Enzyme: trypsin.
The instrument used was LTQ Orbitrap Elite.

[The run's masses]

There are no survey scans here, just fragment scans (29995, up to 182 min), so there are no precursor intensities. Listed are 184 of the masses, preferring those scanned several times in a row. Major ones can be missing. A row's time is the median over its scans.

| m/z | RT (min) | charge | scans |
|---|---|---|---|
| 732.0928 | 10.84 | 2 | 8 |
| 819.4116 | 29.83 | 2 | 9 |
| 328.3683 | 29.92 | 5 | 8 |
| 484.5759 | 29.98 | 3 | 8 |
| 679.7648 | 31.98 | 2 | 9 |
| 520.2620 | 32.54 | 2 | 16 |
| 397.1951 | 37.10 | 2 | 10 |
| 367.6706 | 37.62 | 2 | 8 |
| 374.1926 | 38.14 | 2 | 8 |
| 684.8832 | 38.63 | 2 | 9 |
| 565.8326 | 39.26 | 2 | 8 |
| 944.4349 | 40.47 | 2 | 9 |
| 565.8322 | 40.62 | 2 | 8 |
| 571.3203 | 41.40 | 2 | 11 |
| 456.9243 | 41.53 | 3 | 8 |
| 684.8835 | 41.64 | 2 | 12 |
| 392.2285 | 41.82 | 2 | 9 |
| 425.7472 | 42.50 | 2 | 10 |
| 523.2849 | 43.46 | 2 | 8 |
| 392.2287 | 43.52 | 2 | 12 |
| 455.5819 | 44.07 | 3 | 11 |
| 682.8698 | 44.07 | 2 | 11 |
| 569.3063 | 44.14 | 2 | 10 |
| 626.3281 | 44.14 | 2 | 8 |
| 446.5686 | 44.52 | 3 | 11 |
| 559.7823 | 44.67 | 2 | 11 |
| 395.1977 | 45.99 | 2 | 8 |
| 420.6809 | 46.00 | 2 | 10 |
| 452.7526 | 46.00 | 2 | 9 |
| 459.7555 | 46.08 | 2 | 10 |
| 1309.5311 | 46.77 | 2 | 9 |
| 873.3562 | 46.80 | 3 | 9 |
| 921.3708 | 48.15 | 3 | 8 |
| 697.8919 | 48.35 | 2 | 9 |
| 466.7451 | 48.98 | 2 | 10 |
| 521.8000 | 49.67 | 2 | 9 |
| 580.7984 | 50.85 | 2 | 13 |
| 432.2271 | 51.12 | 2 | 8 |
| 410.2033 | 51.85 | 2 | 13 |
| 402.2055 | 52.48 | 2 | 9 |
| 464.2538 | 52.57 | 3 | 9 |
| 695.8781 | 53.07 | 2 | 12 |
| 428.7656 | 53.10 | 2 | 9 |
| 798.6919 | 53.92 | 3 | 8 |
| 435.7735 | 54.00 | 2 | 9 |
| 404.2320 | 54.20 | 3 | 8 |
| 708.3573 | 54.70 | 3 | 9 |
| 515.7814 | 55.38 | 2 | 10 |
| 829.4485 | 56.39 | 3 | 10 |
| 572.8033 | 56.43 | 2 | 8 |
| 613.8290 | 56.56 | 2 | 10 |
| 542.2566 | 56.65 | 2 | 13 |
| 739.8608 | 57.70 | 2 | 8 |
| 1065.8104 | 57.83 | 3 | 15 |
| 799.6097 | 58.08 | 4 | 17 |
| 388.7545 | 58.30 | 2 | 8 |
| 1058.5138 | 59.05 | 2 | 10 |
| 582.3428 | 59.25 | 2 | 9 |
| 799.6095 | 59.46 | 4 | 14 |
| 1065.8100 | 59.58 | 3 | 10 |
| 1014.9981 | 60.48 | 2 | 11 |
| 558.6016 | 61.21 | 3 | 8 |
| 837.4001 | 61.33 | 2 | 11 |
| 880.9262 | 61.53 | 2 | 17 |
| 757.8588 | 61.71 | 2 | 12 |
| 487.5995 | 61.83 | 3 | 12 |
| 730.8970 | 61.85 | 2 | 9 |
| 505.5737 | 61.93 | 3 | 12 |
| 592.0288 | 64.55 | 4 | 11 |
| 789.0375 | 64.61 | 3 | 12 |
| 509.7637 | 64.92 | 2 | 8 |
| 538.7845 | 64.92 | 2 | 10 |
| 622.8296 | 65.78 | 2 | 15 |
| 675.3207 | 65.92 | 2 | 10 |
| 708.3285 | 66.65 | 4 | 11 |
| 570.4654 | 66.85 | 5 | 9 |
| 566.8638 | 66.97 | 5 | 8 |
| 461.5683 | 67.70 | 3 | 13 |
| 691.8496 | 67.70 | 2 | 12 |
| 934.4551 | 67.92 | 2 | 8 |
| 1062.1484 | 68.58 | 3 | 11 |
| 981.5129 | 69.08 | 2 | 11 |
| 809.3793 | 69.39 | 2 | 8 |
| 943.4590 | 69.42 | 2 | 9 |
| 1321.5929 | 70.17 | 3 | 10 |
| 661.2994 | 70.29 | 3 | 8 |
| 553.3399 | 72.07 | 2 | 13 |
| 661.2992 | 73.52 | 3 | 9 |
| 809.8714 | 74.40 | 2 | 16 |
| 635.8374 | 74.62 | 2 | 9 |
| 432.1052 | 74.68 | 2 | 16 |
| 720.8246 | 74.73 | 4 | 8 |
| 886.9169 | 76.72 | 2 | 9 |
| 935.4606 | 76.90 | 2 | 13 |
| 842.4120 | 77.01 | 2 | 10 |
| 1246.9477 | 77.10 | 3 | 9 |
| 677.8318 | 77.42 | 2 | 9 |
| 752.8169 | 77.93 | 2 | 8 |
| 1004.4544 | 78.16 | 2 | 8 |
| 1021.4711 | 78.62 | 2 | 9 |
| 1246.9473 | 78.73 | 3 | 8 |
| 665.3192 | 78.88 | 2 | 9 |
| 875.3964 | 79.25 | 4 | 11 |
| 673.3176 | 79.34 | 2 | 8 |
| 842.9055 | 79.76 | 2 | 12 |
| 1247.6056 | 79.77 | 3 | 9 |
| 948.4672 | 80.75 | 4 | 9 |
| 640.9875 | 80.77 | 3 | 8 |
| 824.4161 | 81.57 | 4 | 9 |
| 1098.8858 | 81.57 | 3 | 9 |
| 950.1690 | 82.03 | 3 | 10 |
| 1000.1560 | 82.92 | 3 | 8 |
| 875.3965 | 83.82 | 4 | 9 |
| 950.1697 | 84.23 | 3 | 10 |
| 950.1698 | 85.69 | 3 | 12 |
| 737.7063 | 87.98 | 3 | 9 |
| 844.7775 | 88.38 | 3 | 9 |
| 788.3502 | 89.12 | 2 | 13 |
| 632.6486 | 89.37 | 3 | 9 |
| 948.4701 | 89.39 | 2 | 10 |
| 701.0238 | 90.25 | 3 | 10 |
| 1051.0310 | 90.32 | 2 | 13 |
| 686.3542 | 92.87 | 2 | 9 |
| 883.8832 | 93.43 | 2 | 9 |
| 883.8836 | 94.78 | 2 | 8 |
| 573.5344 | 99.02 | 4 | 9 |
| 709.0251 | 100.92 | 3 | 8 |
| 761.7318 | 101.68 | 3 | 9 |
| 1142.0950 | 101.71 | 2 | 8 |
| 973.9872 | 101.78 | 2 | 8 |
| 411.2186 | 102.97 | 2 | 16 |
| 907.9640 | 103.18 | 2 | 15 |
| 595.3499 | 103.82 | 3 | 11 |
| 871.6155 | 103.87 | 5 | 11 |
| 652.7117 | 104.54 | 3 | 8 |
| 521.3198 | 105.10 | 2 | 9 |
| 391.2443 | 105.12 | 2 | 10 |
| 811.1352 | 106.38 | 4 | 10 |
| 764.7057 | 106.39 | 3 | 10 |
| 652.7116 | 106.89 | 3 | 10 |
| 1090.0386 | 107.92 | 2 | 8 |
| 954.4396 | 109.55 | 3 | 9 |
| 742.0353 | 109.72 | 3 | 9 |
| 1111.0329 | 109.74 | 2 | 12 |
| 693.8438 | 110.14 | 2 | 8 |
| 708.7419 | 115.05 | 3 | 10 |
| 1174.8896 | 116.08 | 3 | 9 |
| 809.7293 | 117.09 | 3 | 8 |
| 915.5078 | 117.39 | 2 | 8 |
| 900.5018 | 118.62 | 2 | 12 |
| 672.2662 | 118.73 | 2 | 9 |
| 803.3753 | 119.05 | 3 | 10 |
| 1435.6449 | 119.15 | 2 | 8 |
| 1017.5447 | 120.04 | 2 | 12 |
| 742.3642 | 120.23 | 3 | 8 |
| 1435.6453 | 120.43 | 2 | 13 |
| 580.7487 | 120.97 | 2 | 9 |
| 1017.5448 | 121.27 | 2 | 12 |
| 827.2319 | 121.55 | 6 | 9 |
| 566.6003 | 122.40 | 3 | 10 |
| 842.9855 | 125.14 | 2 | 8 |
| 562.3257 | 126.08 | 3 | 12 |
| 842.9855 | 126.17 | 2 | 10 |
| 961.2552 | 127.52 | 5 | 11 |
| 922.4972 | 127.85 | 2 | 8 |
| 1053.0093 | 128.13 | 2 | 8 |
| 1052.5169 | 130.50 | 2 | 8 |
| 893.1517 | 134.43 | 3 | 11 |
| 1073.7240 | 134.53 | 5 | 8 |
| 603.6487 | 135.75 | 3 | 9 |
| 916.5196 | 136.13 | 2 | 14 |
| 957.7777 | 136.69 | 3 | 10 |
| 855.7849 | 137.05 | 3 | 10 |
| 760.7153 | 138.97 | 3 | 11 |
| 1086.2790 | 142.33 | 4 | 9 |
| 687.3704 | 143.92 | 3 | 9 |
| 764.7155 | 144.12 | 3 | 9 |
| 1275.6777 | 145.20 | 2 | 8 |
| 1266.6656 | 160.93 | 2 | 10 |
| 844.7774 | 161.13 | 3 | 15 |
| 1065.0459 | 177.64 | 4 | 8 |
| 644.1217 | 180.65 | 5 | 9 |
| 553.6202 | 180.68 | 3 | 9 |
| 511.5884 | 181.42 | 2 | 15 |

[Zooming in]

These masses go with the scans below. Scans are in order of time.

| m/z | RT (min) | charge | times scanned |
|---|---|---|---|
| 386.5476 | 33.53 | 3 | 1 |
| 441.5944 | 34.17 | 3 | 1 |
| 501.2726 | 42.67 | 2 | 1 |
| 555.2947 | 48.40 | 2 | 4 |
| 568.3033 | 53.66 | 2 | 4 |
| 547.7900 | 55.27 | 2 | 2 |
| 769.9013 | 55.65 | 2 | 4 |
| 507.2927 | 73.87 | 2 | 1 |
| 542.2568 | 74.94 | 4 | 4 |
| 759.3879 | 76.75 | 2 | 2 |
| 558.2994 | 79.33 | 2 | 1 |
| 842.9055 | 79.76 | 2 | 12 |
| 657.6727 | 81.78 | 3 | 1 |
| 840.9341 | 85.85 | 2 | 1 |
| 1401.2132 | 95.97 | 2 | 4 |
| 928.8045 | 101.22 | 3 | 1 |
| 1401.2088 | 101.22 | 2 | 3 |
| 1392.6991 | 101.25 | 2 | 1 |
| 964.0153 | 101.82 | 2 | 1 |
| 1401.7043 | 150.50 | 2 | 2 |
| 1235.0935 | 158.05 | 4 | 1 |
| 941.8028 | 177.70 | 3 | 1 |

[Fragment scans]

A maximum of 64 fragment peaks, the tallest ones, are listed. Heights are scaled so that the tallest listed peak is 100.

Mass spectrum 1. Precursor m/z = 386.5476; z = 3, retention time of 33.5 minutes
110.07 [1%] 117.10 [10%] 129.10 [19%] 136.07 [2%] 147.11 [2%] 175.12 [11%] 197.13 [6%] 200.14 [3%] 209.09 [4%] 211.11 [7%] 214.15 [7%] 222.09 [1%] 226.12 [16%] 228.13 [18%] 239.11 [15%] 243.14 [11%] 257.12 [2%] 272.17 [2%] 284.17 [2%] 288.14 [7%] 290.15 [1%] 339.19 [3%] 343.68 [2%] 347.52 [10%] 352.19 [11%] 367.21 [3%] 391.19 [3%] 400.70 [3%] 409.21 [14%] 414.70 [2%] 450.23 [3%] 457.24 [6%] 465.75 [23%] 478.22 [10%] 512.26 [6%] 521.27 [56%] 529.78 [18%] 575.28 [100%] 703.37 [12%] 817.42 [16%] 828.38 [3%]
Peak labels:
mz,ion
175.12,y1
290.15,y2
391.19,y3
478.22,y4
575.28,y5
288.14,y5++
703.37,y6
352.19,y6++
817.42,y7
409.21,y7++
465.75,y8++
529.78,y9++
228.13,b2
343.68,y6-NH3++
400.70,y7-NH3++
457.24,y8-NH3++
521.27,y9-NH3++
211.11,b2-NH3
200.14,a2
243.14,internal-NK
Ranked matches:
  VQINKPSTDR	high, 99%

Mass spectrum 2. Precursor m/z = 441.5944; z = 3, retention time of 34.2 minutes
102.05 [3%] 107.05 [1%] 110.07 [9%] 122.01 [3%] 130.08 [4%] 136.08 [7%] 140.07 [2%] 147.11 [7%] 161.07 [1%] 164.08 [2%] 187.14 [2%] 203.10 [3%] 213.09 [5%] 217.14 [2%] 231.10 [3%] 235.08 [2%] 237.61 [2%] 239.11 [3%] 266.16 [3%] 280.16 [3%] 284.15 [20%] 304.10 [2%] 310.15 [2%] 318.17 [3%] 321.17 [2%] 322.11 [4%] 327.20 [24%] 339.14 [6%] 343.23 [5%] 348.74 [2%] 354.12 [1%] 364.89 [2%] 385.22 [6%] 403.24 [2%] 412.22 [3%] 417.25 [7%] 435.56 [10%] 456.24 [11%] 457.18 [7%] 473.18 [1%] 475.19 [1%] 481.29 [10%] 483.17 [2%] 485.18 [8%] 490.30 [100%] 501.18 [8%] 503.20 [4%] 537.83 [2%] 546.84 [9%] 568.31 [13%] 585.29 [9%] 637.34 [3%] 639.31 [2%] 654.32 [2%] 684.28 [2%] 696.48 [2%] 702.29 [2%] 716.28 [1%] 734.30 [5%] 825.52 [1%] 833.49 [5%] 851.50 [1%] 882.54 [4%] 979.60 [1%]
Peak labels:
mz,ion
343.23,y3
696.48,y6
348.74,y6++
825.52,y7
882.54,y8
979.60,y9
490.30,y9++
327.20,y9+++
546.84,y10++
231.10,b2
481.29,y9-H2O++
213.09,b2-H2O
102.05,a1
203.10,a2
412.22,internal-PGEK
Ranked matches:
  ETLPGEKPKPVK	high, 99%

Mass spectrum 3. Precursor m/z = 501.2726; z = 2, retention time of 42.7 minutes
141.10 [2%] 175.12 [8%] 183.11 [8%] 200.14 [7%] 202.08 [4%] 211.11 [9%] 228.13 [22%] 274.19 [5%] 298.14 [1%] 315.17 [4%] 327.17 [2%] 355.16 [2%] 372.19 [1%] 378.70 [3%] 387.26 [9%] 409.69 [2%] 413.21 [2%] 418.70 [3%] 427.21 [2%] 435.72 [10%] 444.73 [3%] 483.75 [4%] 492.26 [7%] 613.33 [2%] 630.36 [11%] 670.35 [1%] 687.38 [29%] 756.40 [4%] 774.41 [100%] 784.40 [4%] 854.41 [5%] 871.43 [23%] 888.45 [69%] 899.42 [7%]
Peak labels:
mz,ion
175.12,y1
274.19,y2
630.36,y5
687.38,y6
774.41,y7
888.45,y8
444.73,y8++
228.13,b2
315.17,b3
372.19,b4
613.33,y5-NH3
670.35,y6-NH3
756.40,y7-H2O
378.70,y7-H2O++
871.43,y8-NH3
435.72,y8-H2O++
211.11,b2-NH3
355.16,b4-NH3
200.14,a2
492.26,precursor-H2O++
202.08,internal-NS
Ranked matches:
  LNSGQDLVR	very low, 35%
  INSGQDLVR	very low, 30%
  INSGQDIVR	very low, 30%
Leucine and isoleucine cannot be told apart here.

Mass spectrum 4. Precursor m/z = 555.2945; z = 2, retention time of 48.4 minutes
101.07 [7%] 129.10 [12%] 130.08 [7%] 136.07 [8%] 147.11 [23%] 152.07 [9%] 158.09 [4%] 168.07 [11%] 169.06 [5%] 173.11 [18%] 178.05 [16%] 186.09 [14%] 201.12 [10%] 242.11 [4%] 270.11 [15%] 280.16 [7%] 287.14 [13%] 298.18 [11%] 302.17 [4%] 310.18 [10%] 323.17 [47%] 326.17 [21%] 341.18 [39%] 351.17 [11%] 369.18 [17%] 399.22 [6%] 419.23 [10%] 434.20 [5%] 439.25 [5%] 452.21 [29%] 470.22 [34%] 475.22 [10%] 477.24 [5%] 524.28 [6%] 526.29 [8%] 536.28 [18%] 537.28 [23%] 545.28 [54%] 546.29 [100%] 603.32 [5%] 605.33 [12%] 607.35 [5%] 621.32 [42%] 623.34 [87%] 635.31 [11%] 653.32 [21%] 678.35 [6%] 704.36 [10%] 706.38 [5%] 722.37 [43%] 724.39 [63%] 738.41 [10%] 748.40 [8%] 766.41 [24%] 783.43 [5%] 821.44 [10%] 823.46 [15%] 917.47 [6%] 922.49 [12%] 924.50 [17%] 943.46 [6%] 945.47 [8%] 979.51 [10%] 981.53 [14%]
Peak labels: -
Ranked matches: unknown

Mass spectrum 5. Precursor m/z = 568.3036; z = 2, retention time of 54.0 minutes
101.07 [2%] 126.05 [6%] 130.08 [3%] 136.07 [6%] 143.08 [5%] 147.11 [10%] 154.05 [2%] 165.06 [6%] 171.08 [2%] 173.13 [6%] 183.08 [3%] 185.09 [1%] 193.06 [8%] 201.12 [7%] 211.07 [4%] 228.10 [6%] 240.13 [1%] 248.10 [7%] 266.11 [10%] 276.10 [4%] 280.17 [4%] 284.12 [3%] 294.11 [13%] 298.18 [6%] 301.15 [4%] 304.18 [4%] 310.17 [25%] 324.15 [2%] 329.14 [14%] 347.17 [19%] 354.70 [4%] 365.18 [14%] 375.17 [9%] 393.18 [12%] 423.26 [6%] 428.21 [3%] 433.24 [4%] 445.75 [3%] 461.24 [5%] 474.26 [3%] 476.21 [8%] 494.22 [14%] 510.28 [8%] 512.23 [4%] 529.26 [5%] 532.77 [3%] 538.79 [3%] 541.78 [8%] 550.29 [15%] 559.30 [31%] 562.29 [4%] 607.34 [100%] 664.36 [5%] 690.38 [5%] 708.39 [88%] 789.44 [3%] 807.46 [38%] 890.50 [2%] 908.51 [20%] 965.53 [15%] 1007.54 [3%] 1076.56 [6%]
Peak labels:
mz,ion
147.11,y1
310.17,y2
423.26,y3
510.28,y4
607.34,y5
304.18,y5++
708.39,y6
354.70,y6++
807.46,y7
908.51,y8
965.53,y9
171.08,b1
228.10,b2
329.14,b3
428.21,b4
529.26,b5
690.38,y6-H2O
789.44,y7-H2O
890.50,y8-H2O
445.75,y8-H2O++
474.26,y9-H2O++
211.07,b2-NH3
512.23,b5-NH3
143.08,a1
301.15,a3
559.30,precursor-H2O++
173.13,internal-TV-CO
185.09,internal-PS
201.12,internal-TV
280.17,internal-VTP-H2O
298.18,internal-VTP
461.24,internal-PSLY
101.07,Q immonium
136.07,Y immonium
Ranked matches:
  [+42.0106]-QGTVTPSLYK	fairly high, 90%

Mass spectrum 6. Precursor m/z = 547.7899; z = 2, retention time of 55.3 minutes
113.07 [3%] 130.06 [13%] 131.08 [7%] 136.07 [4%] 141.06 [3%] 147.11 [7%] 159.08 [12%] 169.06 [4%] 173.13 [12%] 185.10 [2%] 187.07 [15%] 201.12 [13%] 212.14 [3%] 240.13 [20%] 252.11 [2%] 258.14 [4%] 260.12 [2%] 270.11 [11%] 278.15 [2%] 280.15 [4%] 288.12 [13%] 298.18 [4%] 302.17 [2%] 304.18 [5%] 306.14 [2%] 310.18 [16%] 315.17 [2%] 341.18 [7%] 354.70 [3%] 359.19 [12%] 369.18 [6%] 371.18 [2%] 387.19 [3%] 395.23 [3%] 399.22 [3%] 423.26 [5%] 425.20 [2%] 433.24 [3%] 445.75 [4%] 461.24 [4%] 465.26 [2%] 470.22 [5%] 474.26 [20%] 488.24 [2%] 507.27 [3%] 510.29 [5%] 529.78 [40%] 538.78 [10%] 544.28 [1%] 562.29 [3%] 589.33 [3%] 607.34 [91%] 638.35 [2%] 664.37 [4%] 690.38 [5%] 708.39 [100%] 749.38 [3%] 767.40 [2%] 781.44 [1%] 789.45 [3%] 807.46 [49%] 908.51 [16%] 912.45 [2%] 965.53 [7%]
Compared with scan 5, this peptide measures about 41.03 Da lighter. Shared peaks include scan 5's y4, y5, y5++, y6, y6++, y7, y8 and y9. Shifted by that mass: scan 5's b2 to 187.07, b3 to 288.12, b4 to 387.19, b5 to 488.24.
Peak labels:
mz,ion
147.11,y1
310.18,y2
423.26,y3
510.29,y4
607.34,y5
304.18,y5++
708.39,y6
354.70,y6++
807.46,y7
908.51,y8
965.53,y9
187.07,b2
288.12,b3
387.19,b4
488.24,b5
589.33,y5-H2O
690.38,y6-H2O
789.45,y7-H2O
395.23,y7-H2O++
445.75,y8-H2O++
474.26,y9-H2O++
169.06,b2-H2O
270.11,b3-H2O
369.18,b4-H2O
470.22,b5-H2O
767.40,b8-H2O
159.08,a2
260.12,a3
359.19,a4
538.78,precursor-H2O++
173.13,internal-TV-CO
201.12,internal-TV
240.13,internal-GTV-H2O
258.14,internal-GTV
298.18,internal-VTP
302.17,internal-TVT
399.22,internal-TVTP
461.24,internal-PSLY
136.07,Y immonium
Ranked matches:
  Q[+0.9840]GTVTPSLYK	high, 99%

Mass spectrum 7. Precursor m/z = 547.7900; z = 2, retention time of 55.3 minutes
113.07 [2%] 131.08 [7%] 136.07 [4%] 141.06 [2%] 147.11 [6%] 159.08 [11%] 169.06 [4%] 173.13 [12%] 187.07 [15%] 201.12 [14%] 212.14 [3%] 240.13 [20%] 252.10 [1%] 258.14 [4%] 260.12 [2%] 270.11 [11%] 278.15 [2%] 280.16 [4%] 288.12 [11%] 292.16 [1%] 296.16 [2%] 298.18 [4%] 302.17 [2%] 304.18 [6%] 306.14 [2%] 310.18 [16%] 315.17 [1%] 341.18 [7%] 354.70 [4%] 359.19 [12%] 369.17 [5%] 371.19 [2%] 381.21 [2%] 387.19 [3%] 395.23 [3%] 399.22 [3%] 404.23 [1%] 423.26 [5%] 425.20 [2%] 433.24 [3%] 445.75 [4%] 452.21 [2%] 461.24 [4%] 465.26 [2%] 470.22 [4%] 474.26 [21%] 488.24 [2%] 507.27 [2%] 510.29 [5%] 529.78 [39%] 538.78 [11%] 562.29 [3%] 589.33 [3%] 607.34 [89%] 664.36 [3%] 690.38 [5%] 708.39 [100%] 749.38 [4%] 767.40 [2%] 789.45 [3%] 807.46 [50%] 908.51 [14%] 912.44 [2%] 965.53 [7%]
The same precursor as scan 6 and at about the same time. Shared peaks include scan 6's y4, y5, y5++, y6, y6++, y7, y8 and y9.
Peak labels:
mz,ion
147.11,y1
310.18,y2
423.26,y3
510.29,y4
607.34,y5
304.18,y5++
708.39,y6
354.70,y6++
807.46,y7
404.23,y7++
908.51,y8
965.53,y9
187.07,b2
288.12,b3
387.19,b4
488.24,b5
292.16,y2-H2O
589.33,y5-H2O
690.38,y6-H2O
789.45,y7-H2O
395.23,y7-H2O++
445.75,y8-H2O++
474.26,y9-H2O++
169.06,b2-H2O
270.11,b3-H2O
369.17,b4-H2O
470.22,b5-H2O
767.40,b8-H2O
159.08,a2
260.12,a3
359.19,a4
538.78,precursor-H2O++
173.13,internal-TV-CO
201.12,internal-TV
240.13,internal-GTV-H2O
258.14,internal-GTV
298.18,internal-VTP
302.17,internal-TVT
399.22,internal-TVTP
461.24,internal-PSLY
136.07,Y immonium
Ranked matches:
  Q[+0.9840]GTVTPSLYK	high, 99%

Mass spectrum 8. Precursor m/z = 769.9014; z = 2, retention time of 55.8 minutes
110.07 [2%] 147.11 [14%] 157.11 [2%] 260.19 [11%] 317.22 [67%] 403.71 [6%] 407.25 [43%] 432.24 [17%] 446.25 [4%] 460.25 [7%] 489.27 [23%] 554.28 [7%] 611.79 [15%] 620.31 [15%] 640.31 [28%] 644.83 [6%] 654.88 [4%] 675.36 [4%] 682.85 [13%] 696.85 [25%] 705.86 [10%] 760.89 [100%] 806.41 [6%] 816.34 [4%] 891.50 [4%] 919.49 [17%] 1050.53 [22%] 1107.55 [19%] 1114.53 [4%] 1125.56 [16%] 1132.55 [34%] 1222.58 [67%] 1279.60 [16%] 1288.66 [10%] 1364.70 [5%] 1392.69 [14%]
Peak labels:
mz,ion
147.11,y1
317.22,y3
432.24,y4
489.27,y5
620.31,y6
1132.55,y11
407.25,b3
675.36,b6
806.41,b7
403.71,b7++
919.49,b8
460.25,b8++
1050.53,b9
1107.55,b10
554.28,b10++
1222.58,b11
611.79,b11++
1279.60,b12
640.31,b12++
1392.69,b13
696.85,b13++
891.50,a8
1364.70,a13
760.89,precursor-H2O++
110.07,H immonium
Ranked matches:
  RIHPGNMLMGN[+0.9840]GLK	high, 99%

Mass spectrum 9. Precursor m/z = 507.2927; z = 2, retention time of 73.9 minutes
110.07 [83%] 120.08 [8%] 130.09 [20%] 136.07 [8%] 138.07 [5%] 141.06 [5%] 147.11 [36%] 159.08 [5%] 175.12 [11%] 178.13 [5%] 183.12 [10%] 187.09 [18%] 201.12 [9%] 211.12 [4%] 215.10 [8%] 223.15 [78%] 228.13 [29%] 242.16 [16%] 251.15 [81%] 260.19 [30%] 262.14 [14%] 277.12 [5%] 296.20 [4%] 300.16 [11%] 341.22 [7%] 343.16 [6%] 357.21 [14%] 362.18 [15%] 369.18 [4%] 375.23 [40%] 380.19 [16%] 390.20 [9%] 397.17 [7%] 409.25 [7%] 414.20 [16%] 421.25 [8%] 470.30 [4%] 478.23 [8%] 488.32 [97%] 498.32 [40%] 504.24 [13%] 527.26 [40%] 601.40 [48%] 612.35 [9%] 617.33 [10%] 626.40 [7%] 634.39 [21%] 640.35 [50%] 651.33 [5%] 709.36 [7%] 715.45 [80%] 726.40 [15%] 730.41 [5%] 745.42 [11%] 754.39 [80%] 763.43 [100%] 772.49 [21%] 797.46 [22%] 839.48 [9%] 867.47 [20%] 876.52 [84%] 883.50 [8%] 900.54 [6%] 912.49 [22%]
Peak labels:
mz,ion
147.11,y1
260.19,y2
634.39,y5
763.43,y6
876.52,y7
251.15,b2
380.19,b3
527.26,b4
640.35,b5
754.39,b6
867.47,b7
130.09,y1-NH3
357.21,y3-NH3
470.30,y4-NH3
745.42,y6-H2O
362.18,b3-H2O
223.15,a2
612.35,a5
228.13,internal-LN
277.12,internal-EF
341.22,internal-LNL
390.20,internal-LEF
504.24,internal-EFLN
110.07,H immonium
120.08,F immonium
Ranked matches:
  HLEFLNLK	high, 99%

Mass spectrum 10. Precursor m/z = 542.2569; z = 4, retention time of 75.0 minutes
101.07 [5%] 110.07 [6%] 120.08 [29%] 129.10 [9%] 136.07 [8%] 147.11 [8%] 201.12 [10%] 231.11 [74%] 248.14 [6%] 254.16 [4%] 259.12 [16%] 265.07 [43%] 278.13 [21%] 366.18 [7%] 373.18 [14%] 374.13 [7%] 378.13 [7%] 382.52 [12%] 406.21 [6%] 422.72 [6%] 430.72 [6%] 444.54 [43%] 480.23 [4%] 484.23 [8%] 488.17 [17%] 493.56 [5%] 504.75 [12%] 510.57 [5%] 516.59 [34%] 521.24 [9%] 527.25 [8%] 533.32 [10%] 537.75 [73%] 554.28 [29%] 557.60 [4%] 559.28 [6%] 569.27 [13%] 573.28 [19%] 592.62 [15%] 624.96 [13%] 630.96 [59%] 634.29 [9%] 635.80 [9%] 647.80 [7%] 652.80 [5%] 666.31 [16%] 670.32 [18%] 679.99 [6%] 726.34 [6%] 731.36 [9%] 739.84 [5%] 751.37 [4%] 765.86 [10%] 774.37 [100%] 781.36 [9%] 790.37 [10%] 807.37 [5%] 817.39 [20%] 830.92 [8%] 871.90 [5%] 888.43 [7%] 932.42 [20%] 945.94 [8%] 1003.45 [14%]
Peak labels:
mz,ion
147.11,y1
406.21,y3
569.27,y4
670.32,y5
817.39,y6
932.42,y7
1003.45,y8
647.80,y11++
484.23,y12+++
774.37,y13++
516.59,y13+++
830.92,y14++
554.28,y14+++
888.43,y15++
592.62,y15+++
945.94,y16++
630.96,y16+++
679.99,y17+++
129.10,y1-H2O
765.86,y13-NH3++
374.13,b3-NH3
488.17,b4-H2O
504.75,b9-H2O++
573.28,b10-H2O++
666.31,b12-H2O++
739.84,b13-H2O++
790.37,b14-H2O++
871.90,b15-H2O++
101.07,a1
248.14,a2
254.16,internal-PR
378.13,internal-FDD
110.07,H immonium
120.08,F immonium
136.07,Y immonium
Ranked matches:
  QFDDIPRPGHADFTYQMK	high, 99%

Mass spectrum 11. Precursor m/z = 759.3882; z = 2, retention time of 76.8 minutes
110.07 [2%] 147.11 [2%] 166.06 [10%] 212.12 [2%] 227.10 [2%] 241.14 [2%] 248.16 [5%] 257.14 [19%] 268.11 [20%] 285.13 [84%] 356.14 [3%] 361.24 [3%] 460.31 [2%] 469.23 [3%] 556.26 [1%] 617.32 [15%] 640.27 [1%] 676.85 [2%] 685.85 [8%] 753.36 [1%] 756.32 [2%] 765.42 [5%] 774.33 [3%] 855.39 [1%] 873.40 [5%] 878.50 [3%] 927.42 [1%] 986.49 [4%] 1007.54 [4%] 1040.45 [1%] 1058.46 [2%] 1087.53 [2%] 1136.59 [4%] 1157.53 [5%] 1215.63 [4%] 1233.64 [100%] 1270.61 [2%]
Peak labels:
mz,ion
147.11,y1
248.16,y2
361.24,y3
460.31,y4
765.42,y7
878.50,y8
1007.54,y9
1136.59,y10
1233.64,y11
617.32,y11++
685.85,y12++
285.13,b2
640.27,b5
753.36,b6
927.42,b8
1058.46,b9
1157.53,b10
1270.61,b11
1215.63,y11-H2O
676.85,y12-H2O++
1040.45,b9-H2O
257.14,a2
227.10,internal-PE
356.14,internal-PEE
469.23,internal-PEEI
556.26,internal-PEEIS
110.07,H immonium
Ranked matches:
  FHPEEISSMVLTK	high, 99%

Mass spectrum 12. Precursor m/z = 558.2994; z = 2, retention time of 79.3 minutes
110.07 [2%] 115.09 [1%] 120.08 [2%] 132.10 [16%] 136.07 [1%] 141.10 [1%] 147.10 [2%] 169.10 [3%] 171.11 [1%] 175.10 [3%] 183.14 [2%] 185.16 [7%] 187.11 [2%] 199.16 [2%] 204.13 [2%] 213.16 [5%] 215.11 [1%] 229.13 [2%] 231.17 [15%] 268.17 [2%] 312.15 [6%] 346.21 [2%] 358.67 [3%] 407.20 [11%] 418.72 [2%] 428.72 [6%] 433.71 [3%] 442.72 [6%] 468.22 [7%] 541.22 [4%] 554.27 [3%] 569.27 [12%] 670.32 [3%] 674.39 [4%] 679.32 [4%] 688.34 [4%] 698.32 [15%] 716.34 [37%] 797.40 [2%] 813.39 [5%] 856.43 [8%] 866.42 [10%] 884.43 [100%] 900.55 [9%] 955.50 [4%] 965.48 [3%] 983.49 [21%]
Peak labels: -
Ranked matches: none found

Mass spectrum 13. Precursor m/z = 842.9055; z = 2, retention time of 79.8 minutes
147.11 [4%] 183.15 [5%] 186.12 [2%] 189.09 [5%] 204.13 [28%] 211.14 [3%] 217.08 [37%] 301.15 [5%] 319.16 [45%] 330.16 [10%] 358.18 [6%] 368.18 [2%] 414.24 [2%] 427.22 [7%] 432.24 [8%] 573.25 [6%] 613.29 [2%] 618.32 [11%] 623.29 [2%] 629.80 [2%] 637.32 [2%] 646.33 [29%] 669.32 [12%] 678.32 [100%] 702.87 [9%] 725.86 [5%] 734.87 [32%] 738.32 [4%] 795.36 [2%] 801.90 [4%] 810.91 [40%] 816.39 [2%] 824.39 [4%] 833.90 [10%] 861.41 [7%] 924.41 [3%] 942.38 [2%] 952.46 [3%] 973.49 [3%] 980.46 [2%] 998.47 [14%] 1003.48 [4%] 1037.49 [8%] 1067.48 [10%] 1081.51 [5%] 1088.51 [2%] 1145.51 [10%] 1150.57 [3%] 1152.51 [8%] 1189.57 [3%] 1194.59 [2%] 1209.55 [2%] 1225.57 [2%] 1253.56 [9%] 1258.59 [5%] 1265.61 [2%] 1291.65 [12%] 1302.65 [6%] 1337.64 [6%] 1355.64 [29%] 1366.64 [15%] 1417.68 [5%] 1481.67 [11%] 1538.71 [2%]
Peak labels: -
Ranked matches: unknown

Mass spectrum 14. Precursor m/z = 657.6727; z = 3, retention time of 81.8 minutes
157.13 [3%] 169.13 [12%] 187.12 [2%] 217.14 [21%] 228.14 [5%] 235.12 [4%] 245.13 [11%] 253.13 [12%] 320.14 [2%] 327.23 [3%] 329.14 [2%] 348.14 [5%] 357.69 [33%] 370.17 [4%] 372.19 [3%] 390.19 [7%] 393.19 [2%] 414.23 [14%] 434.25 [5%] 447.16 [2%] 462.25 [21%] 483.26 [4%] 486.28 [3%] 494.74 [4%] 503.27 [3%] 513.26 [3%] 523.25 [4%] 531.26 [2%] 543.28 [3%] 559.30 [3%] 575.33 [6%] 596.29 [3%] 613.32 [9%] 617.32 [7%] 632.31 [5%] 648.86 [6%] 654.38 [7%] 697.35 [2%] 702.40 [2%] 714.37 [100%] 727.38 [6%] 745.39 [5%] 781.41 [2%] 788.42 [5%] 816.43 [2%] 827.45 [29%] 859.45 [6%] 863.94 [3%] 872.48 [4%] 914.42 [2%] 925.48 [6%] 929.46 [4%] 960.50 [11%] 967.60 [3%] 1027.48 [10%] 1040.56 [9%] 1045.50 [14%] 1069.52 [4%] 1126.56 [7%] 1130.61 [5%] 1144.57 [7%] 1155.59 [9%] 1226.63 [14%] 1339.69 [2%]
Peak labels:
mz,ion
253.13,y2
390.19,y3
503.27,y4
617.32,y5
714.37,y6
357.69,y6++
827.45,y7
414.23,y7++
1040.56,y10
1155.59,y11
1226.63,y12
863.94,y17++
929.46,y18++
245.13,b2
531.26,b5
632.31,b6
745.39,b7
816.43,b8
1045.50,b11
1144.57,b12
235.12,y2-H2O
697.35,y6-NH3
513.26,b5-H2O
727.38,b7-H2O
914.42,b9-NH3
1027.48,b11-H2O
1126.56,b12-H2O
217.14,a2
228.14,internal-NI
329.14,internal-DGGV
462.25,internal-PNIH
559.30,internal-PNIHP
Ranked matches:
  LMANTTIADGGVLPNIHPH	high, 99%

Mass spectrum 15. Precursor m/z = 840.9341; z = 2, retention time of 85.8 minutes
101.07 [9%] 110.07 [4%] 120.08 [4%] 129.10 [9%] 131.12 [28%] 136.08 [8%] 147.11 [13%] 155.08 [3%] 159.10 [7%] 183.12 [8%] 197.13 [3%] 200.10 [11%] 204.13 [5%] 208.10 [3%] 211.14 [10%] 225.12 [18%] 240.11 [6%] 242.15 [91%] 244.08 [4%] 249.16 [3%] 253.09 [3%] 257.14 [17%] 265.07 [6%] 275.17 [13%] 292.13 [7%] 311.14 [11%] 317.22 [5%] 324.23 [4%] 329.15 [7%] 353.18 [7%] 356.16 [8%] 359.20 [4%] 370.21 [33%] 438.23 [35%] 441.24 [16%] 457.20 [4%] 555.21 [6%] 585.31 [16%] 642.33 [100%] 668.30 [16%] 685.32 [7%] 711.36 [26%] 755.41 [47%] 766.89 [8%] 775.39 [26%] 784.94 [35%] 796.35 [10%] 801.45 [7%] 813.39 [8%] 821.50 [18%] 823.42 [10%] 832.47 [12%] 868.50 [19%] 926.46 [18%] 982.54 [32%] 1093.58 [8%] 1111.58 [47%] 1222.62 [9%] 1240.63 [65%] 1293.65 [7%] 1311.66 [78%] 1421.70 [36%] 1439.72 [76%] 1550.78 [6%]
Peak labels:
mz,ion
147.11,y1
275.17,y2
438.23,y3
585.31,y4
642.33,y5
755.41,y6
868.50,y7
982.54,y8
1111.58,y9
1240.63,y10
1311.66,y11
1439.72,y12
242.15,b2
370.21,b3
813.39,b7
926.46,b8
129.10,y1-H2O
1093.58,y9-H2O
1222.62,y10-H2O
1293.65,y11-H2O
1421.70,y12-H2O
711.36,y12-H2O++
775.39,y13-H2O++
225.12,b2-NH3
353.18,b3-NH3
796.35,b7-NH3
200.10,internal-QA
292.13,internal-YQ
311.14,internal-FY
329.15,internal-QAE
101.07,Q immonium
120.08,F immonium
136.08,Y immonium
Ranked matches:
  LQQAEENLIGFYQK	high, 99%

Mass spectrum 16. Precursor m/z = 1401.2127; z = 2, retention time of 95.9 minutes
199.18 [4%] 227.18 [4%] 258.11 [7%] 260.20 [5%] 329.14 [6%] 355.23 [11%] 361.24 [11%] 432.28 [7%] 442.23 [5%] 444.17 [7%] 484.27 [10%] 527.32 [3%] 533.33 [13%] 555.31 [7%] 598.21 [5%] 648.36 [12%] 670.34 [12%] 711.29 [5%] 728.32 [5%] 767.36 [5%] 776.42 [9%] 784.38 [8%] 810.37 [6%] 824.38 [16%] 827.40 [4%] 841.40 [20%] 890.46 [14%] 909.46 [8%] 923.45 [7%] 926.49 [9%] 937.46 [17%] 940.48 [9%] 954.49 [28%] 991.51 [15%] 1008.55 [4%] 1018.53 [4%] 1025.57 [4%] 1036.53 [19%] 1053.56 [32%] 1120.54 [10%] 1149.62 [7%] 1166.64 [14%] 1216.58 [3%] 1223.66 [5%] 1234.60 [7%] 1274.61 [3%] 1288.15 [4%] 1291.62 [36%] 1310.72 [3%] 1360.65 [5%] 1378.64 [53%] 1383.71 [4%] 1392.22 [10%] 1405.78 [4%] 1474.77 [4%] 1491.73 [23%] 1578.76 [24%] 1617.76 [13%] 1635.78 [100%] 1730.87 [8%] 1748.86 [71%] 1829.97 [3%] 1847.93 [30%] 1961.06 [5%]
Peak labels:
mz,ion
260.20,y2
361.24,y3
432.28,y4
533.33,y5
648.36,y6
776.42,y7
890.46,y8
991.51,y9
1120.54,y10
1234.60,y11
1291.62,y12
1378.64,y13
1491.73,y14
1578.76,y15
1635.78,y16
1748.86,y17
1847.93,y18
227.18,b2
355.23,b3
484.27,b4
555.31,b5
670.34,b6
784.38,b7
841.40,b8
954.49,b9
1053.56,b10
1166.64,b11
1223.66,b12
1216.58,y11-H2O
1360.65,y13-H2O
1617.76,y16-H2O
1730.87,y17-H2O
767.36,b7-NH3
824.38,b8-NH3
937.46,b9-NH3
1036.53,b10-NH3
1149.62,b11-NH3
1405.78,b14-H2O
199.18,a2
527.32,a5
926.49,a9
1392.22,precursor-H2O++
258.11,internal-QE
329.14,internal-QEA
442.23,internal-IQEA
444.17,internal-QEAD
Ranked matches:
  LIQEADNGLVLGSLSGNETNQDTATLK	high, 99%

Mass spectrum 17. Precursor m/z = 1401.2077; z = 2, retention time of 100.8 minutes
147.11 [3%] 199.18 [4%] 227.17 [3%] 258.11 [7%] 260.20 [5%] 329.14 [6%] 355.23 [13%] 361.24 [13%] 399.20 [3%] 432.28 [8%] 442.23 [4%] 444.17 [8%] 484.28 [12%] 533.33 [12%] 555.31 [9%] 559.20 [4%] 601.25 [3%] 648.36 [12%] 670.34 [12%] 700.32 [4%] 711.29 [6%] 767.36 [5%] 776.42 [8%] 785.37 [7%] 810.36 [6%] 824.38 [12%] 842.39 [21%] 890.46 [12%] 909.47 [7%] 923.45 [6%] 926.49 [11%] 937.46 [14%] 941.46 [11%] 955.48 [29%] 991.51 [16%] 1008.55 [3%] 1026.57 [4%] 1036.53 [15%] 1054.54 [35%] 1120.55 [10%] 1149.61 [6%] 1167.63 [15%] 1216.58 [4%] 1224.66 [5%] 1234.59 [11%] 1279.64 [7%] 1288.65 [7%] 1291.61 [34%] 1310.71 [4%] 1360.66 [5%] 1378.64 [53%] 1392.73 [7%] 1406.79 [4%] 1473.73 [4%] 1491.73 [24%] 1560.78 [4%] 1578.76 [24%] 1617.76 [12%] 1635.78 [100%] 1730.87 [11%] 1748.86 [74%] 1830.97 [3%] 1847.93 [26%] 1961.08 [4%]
The same precursor as scan 16, but 5 min later. Shared peaks include scan 16's y11, y12, y13, y14, y15, y16, y17 and y18.
Peak labels:
mz,ion
147.11,y1
260.20,y2
361.24,y3
432.28,y4
533.33,y5
648.36,y6
776.42,y7
890.46,y8
991.51,y9
1120.55,y10
1234.59,y11
1291.61,y12
1378.64,y13
1491.73,y14
1578.76,y15
1635.78,y16
1748.86,y17
1847.93,y18
227.17,b2
355.23,b3
484.28,b4
555.31,b5
670.34,b6
1216.58,y11-H2O
1473.73,y14-H2O
1617.76,y16-H2O
1730.87,y17-H2O
767.36,b7-NH3
824.38,b8-NH3
937.46,b9-NH3
1036.53,b10-NH3
1149.61,b11-NH3
199.18,a2
258.11,internal-QE
329.14,internal-QEA
442.23,internal-IQEA
444.17,internal-QEAD
Ranked matches:
  LIQEADNGLVLGSLSGNETNQDTATLK	high, 99%

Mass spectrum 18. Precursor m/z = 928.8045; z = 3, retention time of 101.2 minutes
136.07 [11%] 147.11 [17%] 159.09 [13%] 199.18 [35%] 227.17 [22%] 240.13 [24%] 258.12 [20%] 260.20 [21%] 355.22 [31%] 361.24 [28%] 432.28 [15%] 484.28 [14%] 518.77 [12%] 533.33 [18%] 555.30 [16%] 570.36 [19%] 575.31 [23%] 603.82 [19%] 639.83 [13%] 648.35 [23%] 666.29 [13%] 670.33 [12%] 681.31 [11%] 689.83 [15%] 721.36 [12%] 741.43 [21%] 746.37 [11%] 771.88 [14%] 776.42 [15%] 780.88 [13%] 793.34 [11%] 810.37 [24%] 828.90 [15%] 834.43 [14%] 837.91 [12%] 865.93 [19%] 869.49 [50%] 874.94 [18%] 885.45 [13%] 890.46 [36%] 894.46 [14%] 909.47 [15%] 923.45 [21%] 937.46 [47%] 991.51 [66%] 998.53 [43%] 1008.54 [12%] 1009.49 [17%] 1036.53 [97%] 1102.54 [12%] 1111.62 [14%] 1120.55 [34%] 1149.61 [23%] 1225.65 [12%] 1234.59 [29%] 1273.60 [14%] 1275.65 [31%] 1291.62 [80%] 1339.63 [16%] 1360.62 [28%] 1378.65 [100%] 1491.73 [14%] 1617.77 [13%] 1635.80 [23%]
Against scan 17, this peptide measures about 17.01 Da lighter. Recurring here: scan 17's y8, y9, y10, y11, y12, y13, y14 and y16.
Peak labels:
mz,ion
147.11,y1
260.20,y2
361.24,y3
432.28,y4
533.33,y5
648.35,y6
776.42,y7
890.46,y8
991.51,y9
1120.55,y10
1234.59,y11
1291.62,y12
1378.65,y13
689.83,y13++
1491.73,y14
746.37,y14++
1635.80,y16
874.94,y17++
227.17,b2
484.28,b4
670.33,b6
937.46,b9
1036.53,b10
1149.61,b11
1102.54,y10-H2O
1273.60,y12-H2O
1360.62,y13-H2O
681.31,y13-NH3++
780.88,y15-H2O++
1617.77,y16-H2O
865.93,y17-H2O++
1275.65,b13-H2O
199.18,a2
909.47,a9
1008.54,a10
Ranked matches:
  LIQEADN[-17.0265]GLVLGSLSGNETNQDTATLK	medium, 70%

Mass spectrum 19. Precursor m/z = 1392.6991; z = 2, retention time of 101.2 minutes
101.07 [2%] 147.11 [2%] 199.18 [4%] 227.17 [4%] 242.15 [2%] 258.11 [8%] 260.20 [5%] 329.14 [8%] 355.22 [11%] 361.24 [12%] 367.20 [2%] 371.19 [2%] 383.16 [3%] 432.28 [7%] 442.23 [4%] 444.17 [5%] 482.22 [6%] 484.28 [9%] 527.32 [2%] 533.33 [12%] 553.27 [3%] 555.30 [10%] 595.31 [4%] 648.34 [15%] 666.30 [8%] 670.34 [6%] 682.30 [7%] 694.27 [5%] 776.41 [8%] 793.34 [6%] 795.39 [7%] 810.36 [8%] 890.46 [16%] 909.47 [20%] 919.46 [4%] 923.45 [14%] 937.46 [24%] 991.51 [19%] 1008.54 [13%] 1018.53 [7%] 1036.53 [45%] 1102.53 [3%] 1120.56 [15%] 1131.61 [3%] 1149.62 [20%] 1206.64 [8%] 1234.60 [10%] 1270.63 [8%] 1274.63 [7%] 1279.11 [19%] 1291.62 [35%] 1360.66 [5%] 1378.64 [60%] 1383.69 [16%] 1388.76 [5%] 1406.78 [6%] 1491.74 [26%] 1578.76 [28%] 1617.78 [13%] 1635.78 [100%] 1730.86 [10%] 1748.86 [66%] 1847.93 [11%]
Compared with scan 17, this peptide measures about 17.02 Da lighter. Shared peaks include that scan's y11, y12, y13, y14, y15, y16, y17 and y18.
Peak labels:
mz,ion
147.11,y1
260.20,y2
361.24,y3
432.28,y4
533.33,y5
776.41,y7
890.46,y8
991.51,y9
1120.56,y10
1234.60,y11
1291.62,y12
1378.64,y13
1491.74,y14
1578.76,y15
1635.78,y16
1748.86,y17
1847.93,y18
227.17,b2
484.28,b4
670.34,b6
937.46,b9
1036.53,b10
1149.62,b11
1206.64,b12
1102.53,y10-H2O
1617.78,y16-H2O
1730.86,y17-H2O
1270.63,y25-H2O++
919.46,b9-H2O
1018.53,b10-H2O
1131.61,b11-H2O
1388.76,b14-H2O
199.18,a2
909.47,a9
1008.54,a10
1383.69,precursor-H2O++
242.15,internal-IQ
258.11,internal-QE
329.14,internal-QEA
367.20,internal-N[-17.0265]GLV
371.19,internal-IQE
383.16,internal-DN[-17.0265]GL
444.17,internal-QEAD
101.07,Q immonium
Ranked matches:
  LIQEADN[-17.0265]GLVLGSLSGNETNQDTATLK	medium, 70%

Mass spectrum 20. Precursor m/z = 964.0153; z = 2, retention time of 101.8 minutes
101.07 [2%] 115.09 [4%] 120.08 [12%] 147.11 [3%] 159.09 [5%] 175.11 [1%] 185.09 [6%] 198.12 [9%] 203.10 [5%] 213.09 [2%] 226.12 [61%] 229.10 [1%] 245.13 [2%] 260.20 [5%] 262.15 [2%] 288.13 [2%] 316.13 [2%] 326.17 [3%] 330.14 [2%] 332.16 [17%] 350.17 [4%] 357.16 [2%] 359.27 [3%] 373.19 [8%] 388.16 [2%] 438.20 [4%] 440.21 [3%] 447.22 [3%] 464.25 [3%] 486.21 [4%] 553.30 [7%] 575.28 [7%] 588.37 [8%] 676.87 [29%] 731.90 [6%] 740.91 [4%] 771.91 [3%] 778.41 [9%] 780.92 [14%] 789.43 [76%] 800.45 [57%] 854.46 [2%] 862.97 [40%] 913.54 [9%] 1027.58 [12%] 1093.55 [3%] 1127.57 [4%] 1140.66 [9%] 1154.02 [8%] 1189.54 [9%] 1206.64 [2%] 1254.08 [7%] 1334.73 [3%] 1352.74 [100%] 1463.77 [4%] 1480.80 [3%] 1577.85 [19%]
Peak labels:
mz,ion
147.11,y1
260.20,y2
359.27,y3
588.37,y5
800.45,y7
913.54,y8
1027.58,y9
1140.66,y10
1352.74,y12
676.87,y12++
1480.80,y13
740.91,y13++
1577.85,y14
789.43,y14++
862.97,y15++
203.10,b2
350.17,b3
447.22,b4
575.28,b5
1127.57,b10
1334.73,y12-H2O
1463.77,y13-NH3
731.90,y13-H2O++
780.92,y14-NH3++
854.46,y15-NH3++
185.09,b2-H2O
332.16,b3-H2O
175.11,a2
198.12,internal-PQ-CO
213.09,internal-PD
226.12,internal-PQ
245.13,internal-FP
326.17,internal-PDL
373.19,internal-FPQ
438.20,internal-PQPD
440.21,internal-PDLN
553.30,internal-PDLNI
101.07,Q immonium
120.08,F immonium
Ranked matches:
  TTFPQPDLNIPDTQVLK	high, 99%

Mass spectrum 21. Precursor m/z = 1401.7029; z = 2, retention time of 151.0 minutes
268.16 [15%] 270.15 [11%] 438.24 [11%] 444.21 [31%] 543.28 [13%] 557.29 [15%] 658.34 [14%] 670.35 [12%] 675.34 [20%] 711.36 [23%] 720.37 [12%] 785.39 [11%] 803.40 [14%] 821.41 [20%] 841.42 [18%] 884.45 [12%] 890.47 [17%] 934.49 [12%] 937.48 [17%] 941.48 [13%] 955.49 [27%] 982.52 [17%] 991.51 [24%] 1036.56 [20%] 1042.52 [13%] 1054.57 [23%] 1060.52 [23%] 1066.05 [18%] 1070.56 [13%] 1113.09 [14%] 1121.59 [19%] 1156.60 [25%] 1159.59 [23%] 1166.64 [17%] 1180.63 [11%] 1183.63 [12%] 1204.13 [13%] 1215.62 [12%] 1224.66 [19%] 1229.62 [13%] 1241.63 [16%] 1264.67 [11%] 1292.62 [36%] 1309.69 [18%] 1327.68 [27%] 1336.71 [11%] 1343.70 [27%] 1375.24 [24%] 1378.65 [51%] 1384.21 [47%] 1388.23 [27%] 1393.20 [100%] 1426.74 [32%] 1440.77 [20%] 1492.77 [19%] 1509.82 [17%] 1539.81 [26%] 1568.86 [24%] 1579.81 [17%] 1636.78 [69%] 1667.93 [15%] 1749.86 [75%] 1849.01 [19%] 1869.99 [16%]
Peak labels:
mz,ion
890.47,y8
991.51,y9
1636.78,y16
1749.86,y17
670.35,b6
841.42,b8
1393.20,precursor-NH3++
Ranked matches:
  LIQEADNGLVLGSLSGN[+0.9840]ETNQDTATLK	low, 45%

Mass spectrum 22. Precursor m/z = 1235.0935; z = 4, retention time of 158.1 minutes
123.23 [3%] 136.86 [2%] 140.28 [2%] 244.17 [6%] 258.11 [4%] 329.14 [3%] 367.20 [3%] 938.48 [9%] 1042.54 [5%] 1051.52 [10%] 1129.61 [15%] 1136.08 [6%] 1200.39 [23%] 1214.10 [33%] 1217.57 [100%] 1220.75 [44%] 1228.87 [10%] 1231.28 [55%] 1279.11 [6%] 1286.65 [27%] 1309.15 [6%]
Peak labels: -
Ranked matches: unassigned

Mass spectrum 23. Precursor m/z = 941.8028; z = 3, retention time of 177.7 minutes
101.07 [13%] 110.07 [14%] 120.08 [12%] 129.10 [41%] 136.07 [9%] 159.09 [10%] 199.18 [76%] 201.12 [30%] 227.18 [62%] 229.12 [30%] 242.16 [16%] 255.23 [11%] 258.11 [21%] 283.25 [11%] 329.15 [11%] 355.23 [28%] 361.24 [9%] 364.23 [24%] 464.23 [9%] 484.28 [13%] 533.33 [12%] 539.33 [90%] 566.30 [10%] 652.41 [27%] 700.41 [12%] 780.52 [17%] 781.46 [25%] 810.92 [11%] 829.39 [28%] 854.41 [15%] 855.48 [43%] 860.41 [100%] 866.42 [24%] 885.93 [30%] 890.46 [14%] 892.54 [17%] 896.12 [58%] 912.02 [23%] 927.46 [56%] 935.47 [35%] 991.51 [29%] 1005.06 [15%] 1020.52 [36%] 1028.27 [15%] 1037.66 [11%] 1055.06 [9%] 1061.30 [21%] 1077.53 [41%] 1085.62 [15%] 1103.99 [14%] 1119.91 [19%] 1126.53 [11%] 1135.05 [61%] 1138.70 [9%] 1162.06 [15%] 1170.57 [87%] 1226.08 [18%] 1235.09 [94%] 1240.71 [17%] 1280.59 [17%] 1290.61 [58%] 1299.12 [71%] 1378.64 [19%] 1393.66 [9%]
Relative to scan 16, the neutral mass is about 21.98 Da heavier. Recurring here: that scan's b2, b3, b4, y3, y5, y8 and y9.
Peak labels:
mz,ion
361.24,y3
533.33,y5
890.46,y8
991.51,y9
829.39,y16++
885.93,y17++
935.47,y18++
1020.52,y20++
1077.53,y21++
1135.05,y22++
1170.57,y23++
1235.09,y24++
1299.12,y25++
866.42,y25+++
227.18,b2
355.23,b3
484.28,b4
129.10,y1-H2O
1126.53,y22-NH3++
1162.06,y23-NH3++
1226.08,y24-H2O++
1290.61,y25-NH3++
199.18,a2
258.11,internal-QE
101.07,Q immonium
Ranked matches:
  LIQEADNGLVLGSLSGNETNQDTATLK plus a sodium ion in place of a proton (+21.982 Da), site not determined	fairly high, 90%

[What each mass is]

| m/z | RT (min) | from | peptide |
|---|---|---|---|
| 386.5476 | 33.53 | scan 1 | VQINKPSTDR |
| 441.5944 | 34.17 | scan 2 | ETLPGEKPKPVK |
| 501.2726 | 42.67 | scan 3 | LNSGQDLVR (I or L uncertain) |
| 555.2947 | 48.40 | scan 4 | unassigned |
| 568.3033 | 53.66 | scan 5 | [+42.0106]-QGTVTPSLYK |
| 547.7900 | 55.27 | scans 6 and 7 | Q[+0.9840]GTVTPSLYK |
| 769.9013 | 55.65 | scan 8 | RIHPGNMLMGN[+0.9840]GLK |
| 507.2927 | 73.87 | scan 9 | HLEFLNLK |
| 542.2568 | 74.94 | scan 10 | QFDDIPRPGHADFTYQMK |
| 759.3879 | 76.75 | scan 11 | FHPEEISSMVLTK |
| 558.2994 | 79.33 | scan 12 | unassigned |
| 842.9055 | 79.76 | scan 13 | unassigned |
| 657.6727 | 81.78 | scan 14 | LMANTTIADGGVLPNIHPH |
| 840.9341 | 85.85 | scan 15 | LQQAEENLIGFYQK |
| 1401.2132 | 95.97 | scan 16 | LIQEADNGLVLGSLSGNETNQDTATLK |
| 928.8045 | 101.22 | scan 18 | LIQEADN[-17.0265]GLVLGSLSGNETNQDTATLK (uncertain) |
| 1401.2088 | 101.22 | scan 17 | LIQEADNGLVLGSLSGNETNQDTATLK |
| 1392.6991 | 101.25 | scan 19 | LIQEADN[-17.0265]GLVLGSLSGNETNQDTATLK (uncertain) |
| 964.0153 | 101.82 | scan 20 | TTFPQPDLNIPDTQVLK |
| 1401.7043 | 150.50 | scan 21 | LIQEADNGLVLGSLSGN[+0.9840]ETNQDTATLK (only a guess) |
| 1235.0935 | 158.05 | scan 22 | unassigned |
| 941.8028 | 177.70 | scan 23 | LIQEADNGLVLGSLSGNETNQDTATLK and a sodium ion in place of a proton (+21.982 Da), position not fixed by the fragments |